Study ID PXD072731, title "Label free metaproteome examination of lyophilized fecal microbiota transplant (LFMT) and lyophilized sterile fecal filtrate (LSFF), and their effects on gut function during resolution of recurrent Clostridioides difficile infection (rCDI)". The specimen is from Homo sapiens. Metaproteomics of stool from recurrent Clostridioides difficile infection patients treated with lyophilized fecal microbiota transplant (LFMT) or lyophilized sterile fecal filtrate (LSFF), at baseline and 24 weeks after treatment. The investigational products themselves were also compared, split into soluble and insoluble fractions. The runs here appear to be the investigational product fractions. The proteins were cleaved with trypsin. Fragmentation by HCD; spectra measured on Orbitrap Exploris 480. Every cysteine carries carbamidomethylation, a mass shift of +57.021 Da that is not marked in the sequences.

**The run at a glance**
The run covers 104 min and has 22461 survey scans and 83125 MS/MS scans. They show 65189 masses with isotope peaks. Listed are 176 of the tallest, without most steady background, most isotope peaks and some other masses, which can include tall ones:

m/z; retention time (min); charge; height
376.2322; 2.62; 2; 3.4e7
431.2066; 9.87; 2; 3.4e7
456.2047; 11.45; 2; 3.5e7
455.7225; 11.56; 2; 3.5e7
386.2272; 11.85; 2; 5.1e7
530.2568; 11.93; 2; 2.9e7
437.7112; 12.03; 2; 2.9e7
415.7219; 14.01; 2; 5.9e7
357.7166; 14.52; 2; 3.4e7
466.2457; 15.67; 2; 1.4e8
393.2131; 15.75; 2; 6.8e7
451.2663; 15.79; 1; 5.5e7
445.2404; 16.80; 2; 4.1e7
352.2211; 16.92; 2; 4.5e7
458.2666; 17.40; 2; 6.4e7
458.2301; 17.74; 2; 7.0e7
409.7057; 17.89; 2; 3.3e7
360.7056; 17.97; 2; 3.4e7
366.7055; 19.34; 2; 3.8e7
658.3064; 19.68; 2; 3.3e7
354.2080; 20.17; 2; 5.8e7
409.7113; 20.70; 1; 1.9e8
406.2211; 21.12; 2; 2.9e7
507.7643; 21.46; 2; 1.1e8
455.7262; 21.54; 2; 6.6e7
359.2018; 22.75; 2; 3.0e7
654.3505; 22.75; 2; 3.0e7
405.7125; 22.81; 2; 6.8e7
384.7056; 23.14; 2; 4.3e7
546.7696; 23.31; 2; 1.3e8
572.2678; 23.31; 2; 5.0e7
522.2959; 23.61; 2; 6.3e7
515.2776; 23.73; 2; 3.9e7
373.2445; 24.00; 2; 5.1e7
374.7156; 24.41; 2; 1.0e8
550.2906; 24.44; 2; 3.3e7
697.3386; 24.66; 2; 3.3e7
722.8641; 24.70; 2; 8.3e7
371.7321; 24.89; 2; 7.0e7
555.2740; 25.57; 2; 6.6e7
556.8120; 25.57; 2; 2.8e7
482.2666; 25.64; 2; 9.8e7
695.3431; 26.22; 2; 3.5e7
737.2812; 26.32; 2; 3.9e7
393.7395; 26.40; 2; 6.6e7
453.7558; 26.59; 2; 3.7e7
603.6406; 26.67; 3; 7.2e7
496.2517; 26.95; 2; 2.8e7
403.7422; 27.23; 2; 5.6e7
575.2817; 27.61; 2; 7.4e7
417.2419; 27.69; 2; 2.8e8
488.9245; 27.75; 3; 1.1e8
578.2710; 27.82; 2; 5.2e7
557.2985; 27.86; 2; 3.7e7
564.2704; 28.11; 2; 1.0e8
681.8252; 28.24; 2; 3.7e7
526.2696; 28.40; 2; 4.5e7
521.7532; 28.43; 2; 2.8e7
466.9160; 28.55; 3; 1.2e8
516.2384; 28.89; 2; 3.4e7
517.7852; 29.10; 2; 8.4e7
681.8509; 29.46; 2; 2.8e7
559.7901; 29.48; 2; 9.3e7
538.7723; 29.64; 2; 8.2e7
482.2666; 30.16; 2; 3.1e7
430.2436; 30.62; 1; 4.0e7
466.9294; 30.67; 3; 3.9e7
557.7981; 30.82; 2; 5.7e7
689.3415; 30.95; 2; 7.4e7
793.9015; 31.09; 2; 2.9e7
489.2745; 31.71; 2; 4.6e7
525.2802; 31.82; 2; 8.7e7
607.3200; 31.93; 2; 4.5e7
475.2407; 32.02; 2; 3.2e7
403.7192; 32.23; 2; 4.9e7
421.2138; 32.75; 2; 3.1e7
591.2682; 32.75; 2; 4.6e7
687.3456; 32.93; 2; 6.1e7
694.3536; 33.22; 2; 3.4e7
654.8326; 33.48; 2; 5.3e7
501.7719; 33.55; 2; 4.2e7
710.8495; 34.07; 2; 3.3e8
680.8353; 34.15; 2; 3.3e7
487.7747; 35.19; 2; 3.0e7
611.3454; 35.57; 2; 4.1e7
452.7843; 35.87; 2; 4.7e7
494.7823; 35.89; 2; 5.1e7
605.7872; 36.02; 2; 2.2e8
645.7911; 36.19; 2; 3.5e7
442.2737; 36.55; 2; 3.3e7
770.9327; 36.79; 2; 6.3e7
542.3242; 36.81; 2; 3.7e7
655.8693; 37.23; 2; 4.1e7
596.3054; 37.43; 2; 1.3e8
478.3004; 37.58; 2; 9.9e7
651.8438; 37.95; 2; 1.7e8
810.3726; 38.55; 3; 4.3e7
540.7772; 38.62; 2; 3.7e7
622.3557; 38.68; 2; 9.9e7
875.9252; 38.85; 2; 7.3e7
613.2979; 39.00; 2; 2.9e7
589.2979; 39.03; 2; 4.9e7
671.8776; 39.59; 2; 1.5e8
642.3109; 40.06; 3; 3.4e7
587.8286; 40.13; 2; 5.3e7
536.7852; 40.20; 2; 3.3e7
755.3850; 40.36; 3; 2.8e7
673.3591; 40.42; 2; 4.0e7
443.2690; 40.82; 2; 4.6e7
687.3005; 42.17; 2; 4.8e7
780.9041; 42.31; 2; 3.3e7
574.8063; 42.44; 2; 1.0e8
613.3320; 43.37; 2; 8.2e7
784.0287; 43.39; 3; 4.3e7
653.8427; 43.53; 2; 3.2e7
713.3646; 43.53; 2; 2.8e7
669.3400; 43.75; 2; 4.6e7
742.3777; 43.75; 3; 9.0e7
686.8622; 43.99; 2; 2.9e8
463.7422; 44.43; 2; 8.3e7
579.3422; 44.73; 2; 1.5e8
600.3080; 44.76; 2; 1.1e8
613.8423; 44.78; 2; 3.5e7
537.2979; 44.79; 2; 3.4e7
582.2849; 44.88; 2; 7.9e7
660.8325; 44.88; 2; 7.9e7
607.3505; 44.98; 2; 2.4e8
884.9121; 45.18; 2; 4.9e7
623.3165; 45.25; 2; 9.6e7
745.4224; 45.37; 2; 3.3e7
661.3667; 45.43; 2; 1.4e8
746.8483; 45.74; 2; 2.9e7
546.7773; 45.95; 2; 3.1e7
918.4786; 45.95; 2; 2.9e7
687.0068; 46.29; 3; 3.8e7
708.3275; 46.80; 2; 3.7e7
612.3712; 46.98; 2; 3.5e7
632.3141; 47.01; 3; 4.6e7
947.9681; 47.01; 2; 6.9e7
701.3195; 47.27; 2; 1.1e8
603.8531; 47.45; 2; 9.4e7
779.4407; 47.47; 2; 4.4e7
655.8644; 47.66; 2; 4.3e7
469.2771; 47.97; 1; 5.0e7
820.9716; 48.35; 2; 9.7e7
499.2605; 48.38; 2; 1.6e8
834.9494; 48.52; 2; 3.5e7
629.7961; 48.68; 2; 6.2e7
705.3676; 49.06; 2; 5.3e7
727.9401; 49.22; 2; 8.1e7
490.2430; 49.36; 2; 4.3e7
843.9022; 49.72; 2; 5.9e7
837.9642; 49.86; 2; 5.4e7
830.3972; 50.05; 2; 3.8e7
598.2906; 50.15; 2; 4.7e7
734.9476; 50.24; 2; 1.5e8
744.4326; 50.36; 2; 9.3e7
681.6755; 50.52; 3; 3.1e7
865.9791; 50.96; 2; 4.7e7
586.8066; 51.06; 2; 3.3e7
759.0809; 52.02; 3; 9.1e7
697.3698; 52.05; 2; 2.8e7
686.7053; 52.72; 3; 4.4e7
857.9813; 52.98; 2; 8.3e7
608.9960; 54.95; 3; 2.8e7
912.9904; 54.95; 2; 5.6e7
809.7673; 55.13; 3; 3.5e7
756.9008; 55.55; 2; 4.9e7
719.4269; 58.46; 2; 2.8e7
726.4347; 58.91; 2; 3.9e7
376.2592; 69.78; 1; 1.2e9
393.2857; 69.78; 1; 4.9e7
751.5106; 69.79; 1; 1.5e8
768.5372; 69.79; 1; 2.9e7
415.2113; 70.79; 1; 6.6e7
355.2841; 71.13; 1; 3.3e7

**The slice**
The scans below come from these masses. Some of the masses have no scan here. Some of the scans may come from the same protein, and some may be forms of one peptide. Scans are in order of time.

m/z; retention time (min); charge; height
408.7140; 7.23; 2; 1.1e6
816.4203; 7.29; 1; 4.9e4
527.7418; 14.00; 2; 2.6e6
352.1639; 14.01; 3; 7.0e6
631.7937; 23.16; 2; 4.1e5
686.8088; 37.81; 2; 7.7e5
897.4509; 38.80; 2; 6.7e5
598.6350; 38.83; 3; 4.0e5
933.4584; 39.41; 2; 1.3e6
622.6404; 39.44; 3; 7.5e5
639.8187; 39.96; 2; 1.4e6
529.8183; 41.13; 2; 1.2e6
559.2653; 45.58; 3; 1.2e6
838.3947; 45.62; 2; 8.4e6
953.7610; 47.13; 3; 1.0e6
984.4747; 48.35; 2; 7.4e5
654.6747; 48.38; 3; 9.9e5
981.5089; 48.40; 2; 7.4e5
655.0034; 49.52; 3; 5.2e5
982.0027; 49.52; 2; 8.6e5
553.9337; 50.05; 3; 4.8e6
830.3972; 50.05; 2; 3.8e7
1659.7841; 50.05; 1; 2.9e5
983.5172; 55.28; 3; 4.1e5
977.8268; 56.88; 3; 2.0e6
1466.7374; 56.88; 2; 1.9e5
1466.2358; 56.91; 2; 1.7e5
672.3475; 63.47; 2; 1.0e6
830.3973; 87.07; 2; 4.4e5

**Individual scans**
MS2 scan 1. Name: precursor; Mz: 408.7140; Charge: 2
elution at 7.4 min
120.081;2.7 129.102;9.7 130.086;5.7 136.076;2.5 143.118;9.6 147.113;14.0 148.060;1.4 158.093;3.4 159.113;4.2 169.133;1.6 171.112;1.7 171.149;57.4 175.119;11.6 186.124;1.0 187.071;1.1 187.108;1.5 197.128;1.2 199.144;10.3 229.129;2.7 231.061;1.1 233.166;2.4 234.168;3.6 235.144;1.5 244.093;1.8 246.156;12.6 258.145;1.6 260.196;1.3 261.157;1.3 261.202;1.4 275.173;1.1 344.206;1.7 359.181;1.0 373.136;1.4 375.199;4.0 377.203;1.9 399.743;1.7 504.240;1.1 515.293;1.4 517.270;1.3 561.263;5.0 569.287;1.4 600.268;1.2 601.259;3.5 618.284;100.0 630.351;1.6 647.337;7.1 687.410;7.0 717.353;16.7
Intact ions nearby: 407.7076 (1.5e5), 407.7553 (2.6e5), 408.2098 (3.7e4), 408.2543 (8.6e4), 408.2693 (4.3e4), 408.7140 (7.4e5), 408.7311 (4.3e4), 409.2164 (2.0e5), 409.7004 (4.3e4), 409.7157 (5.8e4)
ID: VVGGEEAR (99%)
What each peak is:
158.093,y1-NH3
171.149,a2
175.119,y1
187.071,int. GE
199.144,b2
229.129,y2-NH3
244.093,int. GGE
246.156,y2
359.181,y7²⁺
373.136,int. GGEE
375.199,y3
504.240,y4
561.263,y5
600.268,y6-H2O
601.259,y6-NH3
618.284,y6
717.353,y7

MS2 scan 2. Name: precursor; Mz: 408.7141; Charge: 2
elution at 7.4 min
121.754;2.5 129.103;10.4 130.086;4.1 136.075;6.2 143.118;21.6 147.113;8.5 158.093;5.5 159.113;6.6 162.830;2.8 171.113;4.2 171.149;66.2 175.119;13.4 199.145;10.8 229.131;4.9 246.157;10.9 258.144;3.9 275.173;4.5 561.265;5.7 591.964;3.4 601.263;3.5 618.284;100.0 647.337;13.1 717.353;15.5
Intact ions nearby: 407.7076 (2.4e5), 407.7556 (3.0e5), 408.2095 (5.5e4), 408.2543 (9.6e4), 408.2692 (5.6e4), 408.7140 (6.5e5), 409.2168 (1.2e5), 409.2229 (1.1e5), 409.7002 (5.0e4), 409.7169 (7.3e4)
The same precursor as scan 1 and at about the same time. Recurring here: that scan's b2, y1, y2, y5, y6 and y7.
ID: VVGGEEAR (99%)
What each peak is:
158.093,y1-NH3
171.149,a2
175.119,y1
199.145,b2
229.131,y2-NH3
246.157,y2
561.265,y5
601.263,y6-NH3
618.284,y6
717.353,y7

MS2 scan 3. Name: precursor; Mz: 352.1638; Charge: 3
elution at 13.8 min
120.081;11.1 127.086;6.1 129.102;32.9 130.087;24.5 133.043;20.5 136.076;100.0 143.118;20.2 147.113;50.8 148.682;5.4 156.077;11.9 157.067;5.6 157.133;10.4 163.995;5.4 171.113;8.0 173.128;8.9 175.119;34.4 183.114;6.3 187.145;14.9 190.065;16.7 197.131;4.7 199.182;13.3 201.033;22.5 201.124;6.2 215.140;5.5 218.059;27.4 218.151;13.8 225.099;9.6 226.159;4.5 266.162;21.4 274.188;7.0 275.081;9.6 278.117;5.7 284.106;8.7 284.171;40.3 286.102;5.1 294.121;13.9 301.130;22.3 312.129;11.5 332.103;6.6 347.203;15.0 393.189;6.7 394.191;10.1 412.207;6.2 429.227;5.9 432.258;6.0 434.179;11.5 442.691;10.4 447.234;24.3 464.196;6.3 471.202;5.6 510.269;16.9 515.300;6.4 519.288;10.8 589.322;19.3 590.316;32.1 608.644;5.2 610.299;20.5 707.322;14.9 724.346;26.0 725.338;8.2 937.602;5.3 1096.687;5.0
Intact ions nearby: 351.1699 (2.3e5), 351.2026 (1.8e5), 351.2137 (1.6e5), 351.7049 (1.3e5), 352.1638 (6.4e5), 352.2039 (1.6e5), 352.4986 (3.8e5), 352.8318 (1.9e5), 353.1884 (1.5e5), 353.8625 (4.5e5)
ID: LGCNYYHK (99%)
What each peak is:
129.102,y1-H2O
130.087,y1-NH3
133.043,immonium C(cam)
136.076,immonium Y
143.118,a2
147.113,y1
171.113,b2
266.162,y2-H2O
284.171,y2
332.103,int. GCN
429.227,y3-H2O
434.179,y6-NH3²⁺
442.691,y6²⁺
447.234,y3
464.196,int. YYH
471.202,y7²⁺
610.299,y4
707.322,y5-NH3
724.346,y5

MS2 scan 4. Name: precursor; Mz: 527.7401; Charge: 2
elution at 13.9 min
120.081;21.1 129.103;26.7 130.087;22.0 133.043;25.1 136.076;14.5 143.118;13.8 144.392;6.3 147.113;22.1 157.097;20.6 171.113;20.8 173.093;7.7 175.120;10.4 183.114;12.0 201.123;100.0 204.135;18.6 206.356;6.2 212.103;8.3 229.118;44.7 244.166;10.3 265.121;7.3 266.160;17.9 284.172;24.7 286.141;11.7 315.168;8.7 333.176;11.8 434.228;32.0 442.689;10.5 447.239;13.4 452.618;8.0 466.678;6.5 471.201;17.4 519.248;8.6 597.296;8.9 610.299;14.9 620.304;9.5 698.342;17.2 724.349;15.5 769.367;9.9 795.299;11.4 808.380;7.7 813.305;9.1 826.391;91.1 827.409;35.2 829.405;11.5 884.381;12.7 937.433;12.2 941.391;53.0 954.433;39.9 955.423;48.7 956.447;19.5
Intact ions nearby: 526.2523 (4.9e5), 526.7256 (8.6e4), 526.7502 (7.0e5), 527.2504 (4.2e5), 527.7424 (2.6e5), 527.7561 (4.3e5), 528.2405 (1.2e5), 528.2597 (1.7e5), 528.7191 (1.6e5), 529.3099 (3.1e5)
Same neutral mass as scan 3, in a different charge state and at about the same time. The peaks in common include that scan's b2, y1, y2, y3, y4, y5, y6²⁺ and y7²⁺.
ID: LGCNYYHK (99%)
What each peak is:
129.103,y1-H2O
130.087,y1-NH3
133.043,immonium C(cam)
136.076,immonium Y
143.118,a2
147.113,y1
171.113,b2
266.160,y2-H2O
284.172,y2
442.689,y6²⁺
447.239,y3
471.201,y7²⁺
610.299,y4
724.349,y5
884.381,y6
941.391,y7

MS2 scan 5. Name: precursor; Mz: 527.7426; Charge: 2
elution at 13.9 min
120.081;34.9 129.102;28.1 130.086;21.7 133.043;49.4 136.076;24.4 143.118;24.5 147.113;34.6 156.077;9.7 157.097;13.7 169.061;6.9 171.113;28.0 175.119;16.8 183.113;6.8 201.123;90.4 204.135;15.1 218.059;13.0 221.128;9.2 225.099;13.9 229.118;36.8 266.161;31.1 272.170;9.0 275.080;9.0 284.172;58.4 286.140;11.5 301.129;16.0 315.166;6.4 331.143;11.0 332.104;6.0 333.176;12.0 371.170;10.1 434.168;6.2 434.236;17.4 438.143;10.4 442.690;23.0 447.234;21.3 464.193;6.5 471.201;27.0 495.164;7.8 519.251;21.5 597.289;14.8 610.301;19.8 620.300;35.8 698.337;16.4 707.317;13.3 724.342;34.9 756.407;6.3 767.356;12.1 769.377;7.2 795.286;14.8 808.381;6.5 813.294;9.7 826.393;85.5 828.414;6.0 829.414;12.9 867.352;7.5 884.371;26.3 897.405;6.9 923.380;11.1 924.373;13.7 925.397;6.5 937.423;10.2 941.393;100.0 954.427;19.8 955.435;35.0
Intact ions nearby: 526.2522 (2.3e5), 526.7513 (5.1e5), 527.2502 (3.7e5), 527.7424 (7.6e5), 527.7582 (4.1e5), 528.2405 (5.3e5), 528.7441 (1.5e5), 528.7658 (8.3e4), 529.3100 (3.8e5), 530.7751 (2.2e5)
Same neutral mass as scan 3, at another charge and at about the same time. Shared peaks include scan 3's b2, y1, y2, y3, y4, y5, y6²⁺ and y7²⁺.
ID: LGCNYYHK (99%)
What each peak is:
129.102,y1-H2O
130.086,y1-NH3
133.043,immonium C(cam)
136.076,immonium Y
143.118,a2
147.113,y1
171.113,b2
266.161,y2-H2O
284.172,y2
331.143,b3
332.104,int. GCN
438.143,int. CNY
442.690,y6²⁺
447.234,y3
464.193,int. YYH
471.201,y7²⁺
495.164,int. GCNY
610.301,y4
707.317,y5-NH3
724.342,y5
867.352,y6-NH3
884.371,y6
924.373,y7-NH3
941.393,y7

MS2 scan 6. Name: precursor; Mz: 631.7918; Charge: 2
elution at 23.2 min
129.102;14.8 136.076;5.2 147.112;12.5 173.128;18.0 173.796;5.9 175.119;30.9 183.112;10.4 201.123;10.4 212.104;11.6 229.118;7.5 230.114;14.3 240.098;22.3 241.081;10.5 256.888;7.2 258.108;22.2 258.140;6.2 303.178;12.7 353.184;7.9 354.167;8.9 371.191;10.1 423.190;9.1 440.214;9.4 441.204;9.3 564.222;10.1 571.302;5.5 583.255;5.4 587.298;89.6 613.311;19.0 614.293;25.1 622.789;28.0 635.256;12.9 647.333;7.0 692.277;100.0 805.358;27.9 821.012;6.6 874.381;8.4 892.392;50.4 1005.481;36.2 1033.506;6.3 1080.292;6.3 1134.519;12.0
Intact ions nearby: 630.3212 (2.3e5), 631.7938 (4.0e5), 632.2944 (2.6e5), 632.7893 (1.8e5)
ID: QELSIGANCDR (99%)
What each peak is:
173.128,int. LS-CO
175.119,y1
183.112,int. LS-H2O
201.123,int. LS
230.114,a2
240.098,b2-H2O
241.081,b2-NH3
258.108,b2
353.184,b3-H2O
354.167,b3-NH3
371.191,b3
440.214,b4-H2O
564.222,y4
571.302,b5
622.789,prec-H2O²⁺
635.256,y5
692.277,y6
805.358,y7
874.381,y8-H2O
892.392,y8
1005.481,y9
1134.519,y10

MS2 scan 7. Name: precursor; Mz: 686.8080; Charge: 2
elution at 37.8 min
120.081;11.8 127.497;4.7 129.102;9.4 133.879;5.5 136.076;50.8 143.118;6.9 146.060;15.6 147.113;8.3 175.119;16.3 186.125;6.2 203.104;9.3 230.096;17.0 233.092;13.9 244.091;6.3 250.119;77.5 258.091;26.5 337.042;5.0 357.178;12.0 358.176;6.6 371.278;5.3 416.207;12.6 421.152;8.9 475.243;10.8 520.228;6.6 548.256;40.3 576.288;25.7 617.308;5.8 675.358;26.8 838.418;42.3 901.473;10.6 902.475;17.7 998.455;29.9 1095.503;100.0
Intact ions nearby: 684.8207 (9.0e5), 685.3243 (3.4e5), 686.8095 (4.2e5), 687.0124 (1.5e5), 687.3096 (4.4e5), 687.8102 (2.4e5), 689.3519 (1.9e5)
ID: NYPCYVTGWGR (99%)
What each peak is:
136.076,immonium Y
175.119,y1
230.096,int. PC-CO
250.119,a2
258.091,int. PC
421.152,int. YPC
475.243,y4
548.256,y9²⁺
576.288,y5
675.358,y6
838.418,y7
998.455,y8
1095.503,y9

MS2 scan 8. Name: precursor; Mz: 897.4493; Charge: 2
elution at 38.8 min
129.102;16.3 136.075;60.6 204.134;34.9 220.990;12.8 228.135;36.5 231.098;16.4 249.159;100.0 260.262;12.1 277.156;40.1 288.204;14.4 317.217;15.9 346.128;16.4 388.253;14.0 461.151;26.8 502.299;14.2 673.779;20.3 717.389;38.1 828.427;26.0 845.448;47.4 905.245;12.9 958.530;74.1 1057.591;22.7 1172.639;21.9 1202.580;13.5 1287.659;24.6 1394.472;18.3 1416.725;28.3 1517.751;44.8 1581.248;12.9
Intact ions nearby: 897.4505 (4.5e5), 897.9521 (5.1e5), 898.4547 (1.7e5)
ID: YITEDDVIQSQNALGK (99%)
What each peak is:
129.102,y1-H2O
136.075,immonium Y
204.134,y2
231.098,int. TE
249.159,a2
277.156,b2
317.217,y3
346.128,int. TED
388.253,y4
461.151,int. TEDD
502.299,y5
717.389,y7
828.427,y8-NH3
845.448,y8
958.530,y9
1057.591,y10
1172.639,y11
1287.659,y12
1517.751,y14

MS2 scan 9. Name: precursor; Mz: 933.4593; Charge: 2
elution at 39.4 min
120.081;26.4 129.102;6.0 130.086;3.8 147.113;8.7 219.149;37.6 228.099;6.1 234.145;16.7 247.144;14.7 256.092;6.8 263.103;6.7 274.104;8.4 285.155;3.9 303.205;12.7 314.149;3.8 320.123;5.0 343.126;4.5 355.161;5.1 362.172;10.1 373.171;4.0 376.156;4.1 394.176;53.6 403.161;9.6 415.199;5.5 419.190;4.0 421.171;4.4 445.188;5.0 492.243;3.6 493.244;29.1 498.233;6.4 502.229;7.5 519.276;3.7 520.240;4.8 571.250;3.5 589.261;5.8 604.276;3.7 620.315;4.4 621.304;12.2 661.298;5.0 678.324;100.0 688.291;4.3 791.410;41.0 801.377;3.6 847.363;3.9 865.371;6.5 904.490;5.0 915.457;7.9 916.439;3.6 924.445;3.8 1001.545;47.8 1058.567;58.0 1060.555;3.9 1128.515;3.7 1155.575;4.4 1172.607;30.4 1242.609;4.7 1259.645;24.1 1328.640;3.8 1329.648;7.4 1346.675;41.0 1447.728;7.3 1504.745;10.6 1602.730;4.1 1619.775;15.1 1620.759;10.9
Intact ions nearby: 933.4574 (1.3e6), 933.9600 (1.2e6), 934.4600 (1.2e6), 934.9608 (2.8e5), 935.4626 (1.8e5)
ID: VFDGTSSNGPLLGQVCSK (99%)
What each peak is:
120.081,immonium F
129.102,y1-H2O
130.086,y1-NH3
147.113,y1
219.149,a2
234.145,y2
247.144,b2
256.092,int. DGT-H2O
263.103,int. FD
274.104,int. DGT
285.155,int. GQV
320.123,int. FDG
362.172,b3
394.176,y3
419.190,b4
421.171,int. FDGT
445.188,int. GQVC
492.243,a5
493.244,y4
502.229,b5-H2O
520.240,b5
589.261,b6-H2O
604.276,y5-NH3
621.304,y5
661.298,y6-NH3
678.324,y6
791.410,y7
801.377,y16-H2O²⁺
847.363,b9-H2O
865.371,b9
904.490,y8
924.445,prec-H2O²⁺
1001.545,y9
1058.567,y10
1155.575,y11-NH3
1172.607,y11
1242.609,y12-NH3
1259.645,y12
1329.648,y13-NH3
1346.675,y13
1447.728,y14
1504.745,y15
1602.730,y16-NH3
1619.775,y16

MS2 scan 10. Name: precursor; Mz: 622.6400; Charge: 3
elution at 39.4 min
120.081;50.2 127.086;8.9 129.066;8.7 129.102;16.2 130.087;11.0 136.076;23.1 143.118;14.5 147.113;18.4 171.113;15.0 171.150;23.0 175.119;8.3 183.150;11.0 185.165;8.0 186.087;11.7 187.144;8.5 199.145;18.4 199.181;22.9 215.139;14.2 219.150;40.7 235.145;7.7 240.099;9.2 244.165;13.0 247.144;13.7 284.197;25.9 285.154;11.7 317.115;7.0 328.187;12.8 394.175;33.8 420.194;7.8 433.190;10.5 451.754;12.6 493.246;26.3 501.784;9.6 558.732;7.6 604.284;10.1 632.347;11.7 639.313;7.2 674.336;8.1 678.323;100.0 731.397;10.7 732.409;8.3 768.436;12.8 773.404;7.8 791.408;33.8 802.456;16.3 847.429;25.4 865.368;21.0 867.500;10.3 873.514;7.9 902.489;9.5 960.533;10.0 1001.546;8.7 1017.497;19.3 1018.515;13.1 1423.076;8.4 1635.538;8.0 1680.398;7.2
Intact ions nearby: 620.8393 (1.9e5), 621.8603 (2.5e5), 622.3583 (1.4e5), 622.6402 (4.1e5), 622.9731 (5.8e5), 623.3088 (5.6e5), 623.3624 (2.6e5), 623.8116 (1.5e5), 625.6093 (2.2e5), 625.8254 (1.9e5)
The same neutral mass as scan 9, in a different charge state and at about the same time. Recurring here: that scan's b2, b9, y1, y3, y4, y6, y7 and y9.
ID: VFDGTSSNGPLLGQVCSK (90%)
What each peak is:
120.081,immonium F
129.102,y1-H2O
130.087,y1-NH3
143.118,int. LG-CO
147.113,y1
171.113,int. LG
186.087,int. GQ
219.150,a2
247.144,b2
284.197,int. LLG
285.154,int. GQV
394.175,y3
493.246,y4
678.323,y6
773.404,y7-H2O
791.408,y7
865.368,b9
1001.546,y9

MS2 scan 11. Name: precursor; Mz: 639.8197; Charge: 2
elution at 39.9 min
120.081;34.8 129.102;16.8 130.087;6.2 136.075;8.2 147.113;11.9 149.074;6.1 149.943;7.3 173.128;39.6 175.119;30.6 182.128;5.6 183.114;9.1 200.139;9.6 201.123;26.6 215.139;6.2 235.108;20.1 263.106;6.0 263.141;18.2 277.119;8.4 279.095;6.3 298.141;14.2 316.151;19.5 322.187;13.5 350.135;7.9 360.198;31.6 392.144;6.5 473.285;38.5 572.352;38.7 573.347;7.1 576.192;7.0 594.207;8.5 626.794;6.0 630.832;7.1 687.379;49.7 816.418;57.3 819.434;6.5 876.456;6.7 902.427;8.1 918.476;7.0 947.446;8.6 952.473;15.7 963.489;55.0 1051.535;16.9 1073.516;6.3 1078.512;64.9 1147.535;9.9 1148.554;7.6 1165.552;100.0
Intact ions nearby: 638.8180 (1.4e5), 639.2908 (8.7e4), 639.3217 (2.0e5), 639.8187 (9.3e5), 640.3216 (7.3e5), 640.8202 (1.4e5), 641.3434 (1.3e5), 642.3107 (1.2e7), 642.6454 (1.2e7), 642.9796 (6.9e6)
ID: ISDFEDVIGQR (99%)
What each peak is:
120.081,immonium F
173.128,a2
175.119,y1
183.114,b2-H2O
201.123,b2
277.119,int. FE
298.141,b3-H2O
316.151,b3
350.135,int. SDF
360.198,y3
392.144,int. DFE
473.285,y4
572.352,y5
687.379,y6
816.418,y7
963.489,y8
1078.512,y9
1147.535,y10-H2O
1165.552,y10

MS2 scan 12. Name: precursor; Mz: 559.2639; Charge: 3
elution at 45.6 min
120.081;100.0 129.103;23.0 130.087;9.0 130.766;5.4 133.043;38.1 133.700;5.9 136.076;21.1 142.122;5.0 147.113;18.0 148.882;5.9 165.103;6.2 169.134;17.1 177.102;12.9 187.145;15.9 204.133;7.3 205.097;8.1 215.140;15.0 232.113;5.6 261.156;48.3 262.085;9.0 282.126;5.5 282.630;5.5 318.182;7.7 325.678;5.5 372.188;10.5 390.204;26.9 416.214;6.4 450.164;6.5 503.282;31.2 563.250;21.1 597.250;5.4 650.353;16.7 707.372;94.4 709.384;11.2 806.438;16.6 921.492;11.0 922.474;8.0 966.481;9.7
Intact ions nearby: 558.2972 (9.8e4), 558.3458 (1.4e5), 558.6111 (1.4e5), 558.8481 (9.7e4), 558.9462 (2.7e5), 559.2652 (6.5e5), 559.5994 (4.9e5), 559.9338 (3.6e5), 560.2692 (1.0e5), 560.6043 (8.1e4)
ID: ITSNM[+15.9949]FCVGFLEGGK (85%)
What each peak is:
120.081,immonium F
129.103,y1-H2O
130.087,y1-NH3
133.043,immonium C(cam)
147.113,y1
177.102,int. GF-CO
187.145,a2
204.133,y2
205.097,int. GF
215.140,b2
261.156,y3
262.085,int. NM[+15.9949]
318.182,int. GFL
325.678,y6²⁺
372.188,y4-H2O
390.204,y4
416.214,b4
450.164,int. TSNM[+15.9949]
503.282,y5
563.250,b5
650.353,y6
707.372,y7
806.438,y8
966.481,y9

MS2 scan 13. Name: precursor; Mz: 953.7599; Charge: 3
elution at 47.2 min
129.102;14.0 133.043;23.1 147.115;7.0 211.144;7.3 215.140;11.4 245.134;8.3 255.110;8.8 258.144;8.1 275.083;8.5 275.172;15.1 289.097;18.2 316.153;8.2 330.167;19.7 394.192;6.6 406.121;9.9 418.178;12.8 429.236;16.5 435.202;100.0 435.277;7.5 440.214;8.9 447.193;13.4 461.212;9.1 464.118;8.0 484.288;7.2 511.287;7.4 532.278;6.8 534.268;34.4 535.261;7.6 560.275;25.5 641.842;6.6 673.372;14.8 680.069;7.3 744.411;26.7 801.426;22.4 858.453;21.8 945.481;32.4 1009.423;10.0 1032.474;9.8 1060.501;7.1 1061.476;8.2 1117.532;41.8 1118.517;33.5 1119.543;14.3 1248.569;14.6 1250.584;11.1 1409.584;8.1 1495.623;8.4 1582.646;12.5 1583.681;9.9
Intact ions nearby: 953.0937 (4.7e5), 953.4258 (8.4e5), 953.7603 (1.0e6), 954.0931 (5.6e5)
ID: VTDVM[+15.9949]ICAGASGVSSCMGDSGGPLVCQK (90%)
What each peak is:
129.102,y1-H2O
133.043,immonium C(cam)
147.115,y1
211.144,int. PL
258.144,y2-NH3
275.172,y2
289.097,int. CQ
316.153,b3
418.178,y3-NH3
435.202,y3
534.268,y4
744.411,y6
801.426,y7
858.453,y8
945.481,y9
1060.501,y10
1117.532,y11
1248.569,y12
1495.623,y14
1582.646,y15

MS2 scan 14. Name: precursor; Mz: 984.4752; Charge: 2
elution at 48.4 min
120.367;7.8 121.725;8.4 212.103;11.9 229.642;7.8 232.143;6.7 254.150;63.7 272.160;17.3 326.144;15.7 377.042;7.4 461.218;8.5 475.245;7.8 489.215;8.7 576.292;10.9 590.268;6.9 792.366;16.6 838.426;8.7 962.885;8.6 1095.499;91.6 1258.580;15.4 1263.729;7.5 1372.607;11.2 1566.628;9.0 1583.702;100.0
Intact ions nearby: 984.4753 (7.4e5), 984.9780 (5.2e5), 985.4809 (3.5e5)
Against scan 7, the neutral mass is about 595.33 Da heavier. Shared peaks include scan 7's y4, y5, y7 and y9.
ID: GTILPNNYPCYVTGWGR (99%)
What each peak is:
212.103,int. PN
232.143,y2
254.150,b3-H2O
272.160,b3
475.245,y4
489.215,int. PNNY
576.292,y5
792.366,y13²⁺
838.426,y7
1095.499,y9
1258.580,y10
1372.607,y11
1583.702,y13

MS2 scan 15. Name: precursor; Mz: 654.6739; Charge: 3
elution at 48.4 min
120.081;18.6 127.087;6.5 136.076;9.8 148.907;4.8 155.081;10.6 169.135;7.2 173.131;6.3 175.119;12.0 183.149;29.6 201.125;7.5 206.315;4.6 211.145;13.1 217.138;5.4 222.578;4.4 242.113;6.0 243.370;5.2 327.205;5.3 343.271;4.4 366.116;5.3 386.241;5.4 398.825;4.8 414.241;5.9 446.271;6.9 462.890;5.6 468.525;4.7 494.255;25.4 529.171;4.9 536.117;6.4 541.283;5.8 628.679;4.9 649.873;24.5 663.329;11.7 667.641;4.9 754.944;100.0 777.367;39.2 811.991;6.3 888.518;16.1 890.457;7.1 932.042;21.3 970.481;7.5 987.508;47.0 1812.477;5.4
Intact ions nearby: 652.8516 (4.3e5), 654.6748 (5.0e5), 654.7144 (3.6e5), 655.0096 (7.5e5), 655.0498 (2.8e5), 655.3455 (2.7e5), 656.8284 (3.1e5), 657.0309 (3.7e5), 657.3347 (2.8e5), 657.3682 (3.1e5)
ID: LSNVVEFSVPLNGCGTIR (90%)
What each peak is:
120.081,immonium F
173.131,a2
175.119,y1
201.125,b2
386.241,a4
414.241,b4
446.271,y4
494.255,y9²⁺
663.329,y6
777.367,y7
890.457,y8
970.481,y9-NH3
987.508,y9

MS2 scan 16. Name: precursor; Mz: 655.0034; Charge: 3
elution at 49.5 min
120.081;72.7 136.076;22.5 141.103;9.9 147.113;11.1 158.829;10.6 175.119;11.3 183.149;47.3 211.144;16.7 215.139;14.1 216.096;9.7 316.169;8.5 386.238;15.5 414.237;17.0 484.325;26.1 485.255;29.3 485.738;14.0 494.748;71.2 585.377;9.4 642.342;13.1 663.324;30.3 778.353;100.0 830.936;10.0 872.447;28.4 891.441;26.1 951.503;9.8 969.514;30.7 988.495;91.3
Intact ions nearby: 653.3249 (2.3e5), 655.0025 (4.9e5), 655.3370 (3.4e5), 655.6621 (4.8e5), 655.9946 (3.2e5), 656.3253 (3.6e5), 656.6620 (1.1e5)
Relative to scan 15, the neutral mass is about 0.99 Da heavier. Recurring here: scan 15's b4, y1 and y6. Shifted by that mass, divided by the ion's charge: scan 15's y7 to 778.353, y8 to 891.441, y9 to 988.495, y9²⁺ to 494.748.
ID: LSNVVEFSVPLN[+0.9840]GCGTIR (90%)
What each peak is:
120.081,immonium F
175.119,y1
183.149,int. PL-CO
211.144,int. PL
215.139,int. TI
386.238,a4
414.237,b4
485.738,y9-H2O²⁺
494.748,y9²⁺
642.342,b6
663.324,y6
778.353,y7
891.441,y8
988.495,y9

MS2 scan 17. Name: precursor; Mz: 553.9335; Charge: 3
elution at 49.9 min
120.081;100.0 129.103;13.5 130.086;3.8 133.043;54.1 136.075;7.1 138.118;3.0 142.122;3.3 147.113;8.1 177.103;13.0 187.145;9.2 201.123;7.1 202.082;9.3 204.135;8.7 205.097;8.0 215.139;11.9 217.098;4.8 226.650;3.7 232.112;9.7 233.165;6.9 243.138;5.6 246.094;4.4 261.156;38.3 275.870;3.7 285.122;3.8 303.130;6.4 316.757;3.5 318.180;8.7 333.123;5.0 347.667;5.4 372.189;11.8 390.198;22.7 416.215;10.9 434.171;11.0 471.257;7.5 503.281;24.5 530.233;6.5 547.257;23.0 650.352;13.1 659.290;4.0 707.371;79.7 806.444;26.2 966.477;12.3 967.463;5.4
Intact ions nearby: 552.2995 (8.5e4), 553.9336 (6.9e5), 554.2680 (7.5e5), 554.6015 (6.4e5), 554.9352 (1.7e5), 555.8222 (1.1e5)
Compared with scan 12, the neutral mass is about 15.99 Da lighter. Shared peaks include that scan's y2, y3, y4, y5, y6, y7, y8 and y9. Moved by the same mass: scan 12's b5 to 547.257.
ID: ITSNMFCVGFLEGGK (90%)
What each peak is:
120.081,immonium F
129.103,y1-H2O
130.086,y1-NH3
133.043,immonium C(cam)
147.113,y1
177.103,int. GF-CO
187.145,a2
202.082,int. SN
204.135,y2
205.097,int. GF
215.139,b2
243.138,y5-H2O²⁺
261.156,y3
285.122,int. TSN-H2O
303.130,int. TSN
318.180,int. GFL
333.123,int. SNM
372.189,y4-H2O
390.198,y4
416.215,b4
434.171,int. TSNM
503.281,y5
530.233,b5-NH3
547.257,b5
650.352,y6
707.371,y7
806.444,y8
966.477,y9

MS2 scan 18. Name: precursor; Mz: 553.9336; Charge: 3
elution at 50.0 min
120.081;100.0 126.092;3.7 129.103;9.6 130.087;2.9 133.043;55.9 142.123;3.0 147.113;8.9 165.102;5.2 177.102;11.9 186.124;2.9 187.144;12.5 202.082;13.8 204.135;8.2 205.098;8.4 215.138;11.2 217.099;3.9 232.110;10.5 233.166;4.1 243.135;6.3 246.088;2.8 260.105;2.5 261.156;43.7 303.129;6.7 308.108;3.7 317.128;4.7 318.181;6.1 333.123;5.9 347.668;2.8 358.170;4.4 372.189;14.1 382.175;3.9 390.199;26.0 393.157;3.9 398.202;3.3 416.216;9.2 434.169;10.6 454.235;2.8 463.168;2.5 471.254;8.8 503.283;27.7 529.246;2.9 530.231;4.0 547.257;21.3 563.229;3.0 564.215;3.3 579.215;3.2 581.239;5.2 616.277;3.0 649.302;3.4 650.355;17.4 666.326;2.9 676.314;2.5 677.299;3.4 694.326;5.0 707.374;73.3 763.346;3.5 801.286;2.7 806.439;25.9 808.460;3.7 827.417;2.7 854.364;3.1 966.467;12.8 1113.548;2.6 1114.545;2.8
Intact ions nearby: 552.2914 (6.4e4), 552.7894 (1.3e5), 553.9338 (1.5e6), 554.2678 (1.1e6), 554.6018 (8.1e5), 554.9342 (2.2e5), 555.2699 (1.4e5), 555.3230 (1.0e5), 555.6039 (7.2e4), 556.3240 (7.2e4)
Same precursor as scan 17 and at about the same time. Recurring here: scan 17's y2, y3, y4, y5, y6, y7, y8 and y9.
ID: ITSNMFCVGFLEGGK (90%)
What each peak is:
120.081,immonium F
129.103,y1-H2O
130.087,y1-NH3
133.043,immonium C(cam)
147.113,y1
177.102,int. GF-CO
186.124,y2-H2O
187.144,a2
202.082,int. SN
204.135,y2
205.098,int. GF
215.138,b2
232.110,int. CV-CO
243.135,int. LE
260.105,int. CV
261.156,y3
303.129,int. TSN
308.108,int. FC
317.128,int. CVG
318.181,int. GFL
333.123,int. SNM
372.189,y4-H2O
390.199,y4
393.157,int. NMF
398.202,b4-H2O
416.216,b4
434.169,int. TSNM
503.283,y5
529.246,b5-H2O
530.231,b5-NH3
547.257,b5
650.355,y6
666.326,a6
676.314,b6-H2O
677.299,b6-NH3
694.326,b6
707.374,y7
806.439,y8
854.364,b7
966.467,y9
1113.548,y10
1114.545,y10 M+1

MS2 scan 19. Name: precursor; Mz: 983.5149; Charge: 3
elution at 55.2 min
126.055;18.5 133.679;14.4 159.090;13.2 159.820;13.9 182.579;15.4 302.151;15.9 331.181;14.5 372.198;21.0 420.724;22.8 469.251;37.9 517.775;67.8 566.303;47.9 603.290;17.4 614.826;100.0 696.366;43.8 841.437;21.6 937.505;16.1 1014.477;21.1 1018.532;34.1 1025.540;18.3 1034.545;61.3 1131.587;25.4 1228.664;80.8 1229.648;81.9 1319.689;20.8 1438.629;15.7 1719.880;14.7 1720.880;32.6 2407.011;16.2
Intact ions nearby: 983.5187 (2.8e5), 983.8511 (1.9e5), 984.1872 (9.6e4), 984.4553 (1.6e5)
ID: no peptide assigned

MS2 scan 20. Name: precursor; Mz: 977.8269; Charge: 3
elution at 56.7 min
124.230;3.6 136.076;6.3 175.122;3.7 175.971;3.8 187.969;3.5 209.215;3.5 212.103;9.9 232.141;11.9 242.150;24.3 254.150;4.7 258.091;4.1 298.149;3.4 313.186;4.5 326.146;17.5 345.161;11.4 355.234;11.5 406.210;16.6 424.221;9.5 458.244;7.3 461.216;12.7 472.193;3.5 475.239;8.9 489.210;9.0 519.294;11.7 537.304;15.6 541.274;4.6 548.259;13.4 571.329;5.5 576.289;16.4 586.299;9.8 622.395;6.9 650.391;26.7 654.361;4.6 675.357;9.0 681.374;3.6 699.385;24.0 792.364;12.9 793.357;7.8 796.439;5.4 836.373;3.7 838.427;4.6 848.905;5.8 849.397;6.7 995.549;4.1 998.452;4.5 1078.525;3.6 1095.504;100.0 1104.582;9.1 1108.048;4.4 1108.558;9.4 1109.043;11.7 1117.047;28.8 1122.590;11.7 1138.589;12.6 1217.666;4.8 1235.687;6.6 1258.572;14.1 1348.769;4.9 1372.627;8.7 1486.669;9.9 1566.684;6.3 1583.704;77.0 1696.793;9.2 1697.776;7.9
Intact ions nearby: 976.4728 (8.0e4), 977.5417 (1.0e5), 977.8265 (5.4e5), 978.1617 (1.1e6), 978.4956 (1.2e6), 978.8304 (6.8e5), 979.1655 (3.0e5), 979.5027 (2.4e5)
Compared with scan 14, the neutral mass is about 963.52 Da heavier. Recurring here: scan 14's y4, y5, y7, y9, y10, y11, y13 and y13²⁺. Shifted by that mass: scan 14's b3 to 1235.687 (b12 here).
ID: IQLACLPPAGTILPNNYPCYVTGWGR (99%)
What each peak is:
136.076,immonium Y
175.122,y1
212.103,int. PN
232.141,y2
242.150,b2
258.091,int. PC
313.186,int. QLA
326.146,int. PNN
345.161,int. LAC
355.234,b3
424.221,int. PPAGT
458.244,int. LACL
475.239,y4
489.210,int. PNNY
537.304,int. PPAGTI
548.259,y9²⁺
576.289,y5
586.299,b5
675.357,y6
681.374,b6-H2O
699.385,b6
792.364,y13²⁺
796.439,b7
838.427,y7
848.905,y14²⁺
998.452,y8
1095.504,y9
1104.582,b11-H2O
1108.048,y20-H2O²⁺
1108.558,y20-H2O²⁺ M+1
1117.047,y20²⁺
1122.590,b11
1217.666,b12-H2O
1235.687,b12
1258.572,y10
1348.769,b13
1372.627,y11
1486.669,y12
1566.684,y13-NH3
1583.704,y13
1696.793,y14

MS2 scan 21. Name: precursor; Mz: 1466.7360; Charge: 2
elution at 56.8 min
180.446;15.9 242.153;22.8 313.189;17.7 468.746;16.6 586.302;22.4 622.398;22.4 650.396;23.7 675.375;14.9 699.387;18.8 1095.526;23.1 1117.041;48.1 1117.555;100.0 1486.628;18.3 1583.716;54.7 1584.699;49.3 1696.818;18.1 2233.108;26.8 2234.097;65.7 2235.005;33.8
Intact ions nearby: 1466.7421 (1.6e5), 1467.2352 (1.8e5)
ID: IQLACLPPAGTILPNNYPCYVTGWGR selected as M+1 (60%)
What each peak is:
242.153,b2
313.189,int. QLA
586.302,b5
699.387,b6
1117.041,y20²⁺
1486.628,y12
1583.716,y13
1696.818,y14
2233.108,y20
2234.097,y20 M+1

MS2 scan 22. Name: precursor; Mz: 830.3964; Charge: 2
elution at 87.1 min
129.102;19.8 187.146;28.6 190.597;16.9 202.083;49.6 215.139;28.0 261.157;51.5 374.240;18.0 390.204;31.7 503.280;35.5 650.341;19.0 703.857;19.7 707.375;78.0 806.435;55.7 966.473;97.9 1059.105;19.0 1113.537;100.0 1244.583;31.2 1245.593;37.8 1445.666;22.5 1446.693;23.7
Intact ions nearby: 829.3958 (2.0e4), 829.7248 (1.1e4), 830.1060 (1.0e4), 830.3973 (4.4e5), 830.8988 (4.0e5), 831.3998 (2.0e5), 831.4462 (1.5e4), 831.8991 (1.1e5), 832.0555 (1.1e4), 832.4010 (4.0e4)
The same neutral mass as scan 17, in a different charge state, but 37 min later. Recurring here: scan 17's b2, y3, y4, y5, y6, y7, y8 and y9.
ID: ITSNMFCVGFLEGGK (90%)
What each peak is:
129.102,y1-H2O
187.146,a2
202.083,int. SN
215.139,b2
261.157,y3
390.204,y4
503.280,y5
650.341,y6
707.375,y7
806.435,y8
966.473,y9
1113.537,y10
1244.583,y11
1245.593,y11 M+1
1445.666,y13

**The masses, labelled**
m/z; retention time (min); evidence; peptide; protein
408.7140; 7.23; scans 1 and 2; VVGGEEAR; CELA2A
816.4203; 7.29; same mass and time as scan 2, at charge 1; VVGGEEAR; CELA2A
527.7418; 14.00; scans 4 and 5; LGCNYYHK; CELA2A
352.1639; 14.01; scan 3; LGCNYYHK; CELA2A
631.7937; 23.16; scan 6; QELSIGANCDR; MEP1B
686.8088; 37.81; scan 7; NYPCYVTGWGR; CELA2A (or a close relative)
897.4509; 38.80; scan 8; YITEDDVIQSQNALGK; CUZD1
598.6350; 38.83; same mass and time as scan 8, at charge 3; YITEDDVIQSQNALGK; CUZD1
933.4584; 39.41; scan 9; VFDGTSSNGPLLGQVCSK; CUZD1
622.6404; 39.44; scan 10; VFDGTSSNGPLLGQVCSK; CUZD1
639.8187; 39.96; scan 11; ISDFEDVIGQR; MEP1B
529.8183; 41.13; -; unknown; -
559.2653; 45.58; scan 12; ITSNM[+15.9949]FCVGFLEGGK; PRSS1 (or a close relative)
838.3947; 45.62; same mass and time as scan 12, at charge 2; ITSNM[+15.9949]FCVGFLEGGK; PRSS1 (or a close relative)
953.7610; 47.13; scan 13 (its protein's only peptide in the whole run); VTDVM[+15.9949]ICAGASGVSSCMGDSGGPLVCQK; Chymotrypsinogen B (P00767) of Bos taurus, a contaminant (rests on one peptide)
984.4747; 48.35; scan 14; GTILPNNYPCYVTGWGR; CELA2A (or a close relative)
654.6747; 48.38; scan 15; LSNVVEFSVPLNGCGTIR; CUZD1
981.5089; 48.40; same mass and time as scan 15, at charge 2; LSNVVEFSVPLNGCGTIR; CUZD1
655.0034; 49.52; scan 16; LSNVVEFSVPLN[+0.9840]GCGTIR; CUZD1
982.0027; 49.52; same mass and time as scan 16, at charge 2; LSNVVEFSVPLN[+0.9840]GCGTIR; CUZD1
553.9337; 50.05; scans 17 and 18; ITSNMFCVGFLEGGK; PRSS1 (or a close relative)
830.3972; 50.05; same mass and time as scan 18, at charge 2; ITSNMFCVGFLEGGK; PRSS1 (or a close relative)
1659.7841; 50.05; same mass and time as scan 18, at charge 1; ITSNMFCVGFLEGGK; PRSS1 (or a close relative)
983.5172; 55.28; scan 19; unknown; -
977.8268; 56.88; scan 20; IQLACLPPAGTILPNNYPCYVTGWGR; CELA2A (or a close relative)
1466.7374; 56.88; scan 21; IQLACLPPAGTILPNNYPCYVTGWGR selected as M+1 (uncertain); CELA2A (or a close relative), if the peptide is right
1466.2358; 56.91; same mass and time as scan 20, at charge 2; IQLACLPPAGTILPNNYPCYVTGWGR; CELA2A (or a close relative)
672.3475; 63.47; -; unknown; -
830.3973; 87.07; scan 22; ITSNMFCVGFLEGGK; PRSS1 (or a close relative)

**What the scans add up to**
- Scans 1, 2, 3, 4, 5, 7, 14 and 20: 5 peptides of Chymotrypsin-like elastase family member 2A (CELA2A, P08217). These scans cover residues 29-36, 137-162 and 241-248 of its 269 residues. 3 of the peptides could also come from a close relative. Scan 21 may belong here too.
- Scans 6 and 11: 2 peptides of Meprin A subunit beta (MEP1B, Q16820). These scans cover residues 136-146 and 228-238 of its 701 residues.
- Scans 8, 9, 10, 15 and 16: 3 peptides of CUB and zona pellucida-like domain-containing protein 1 (CUZD1, Q86UP6). These scans cover residues 92-109, 312-329 and 377-392 of its 607 residues.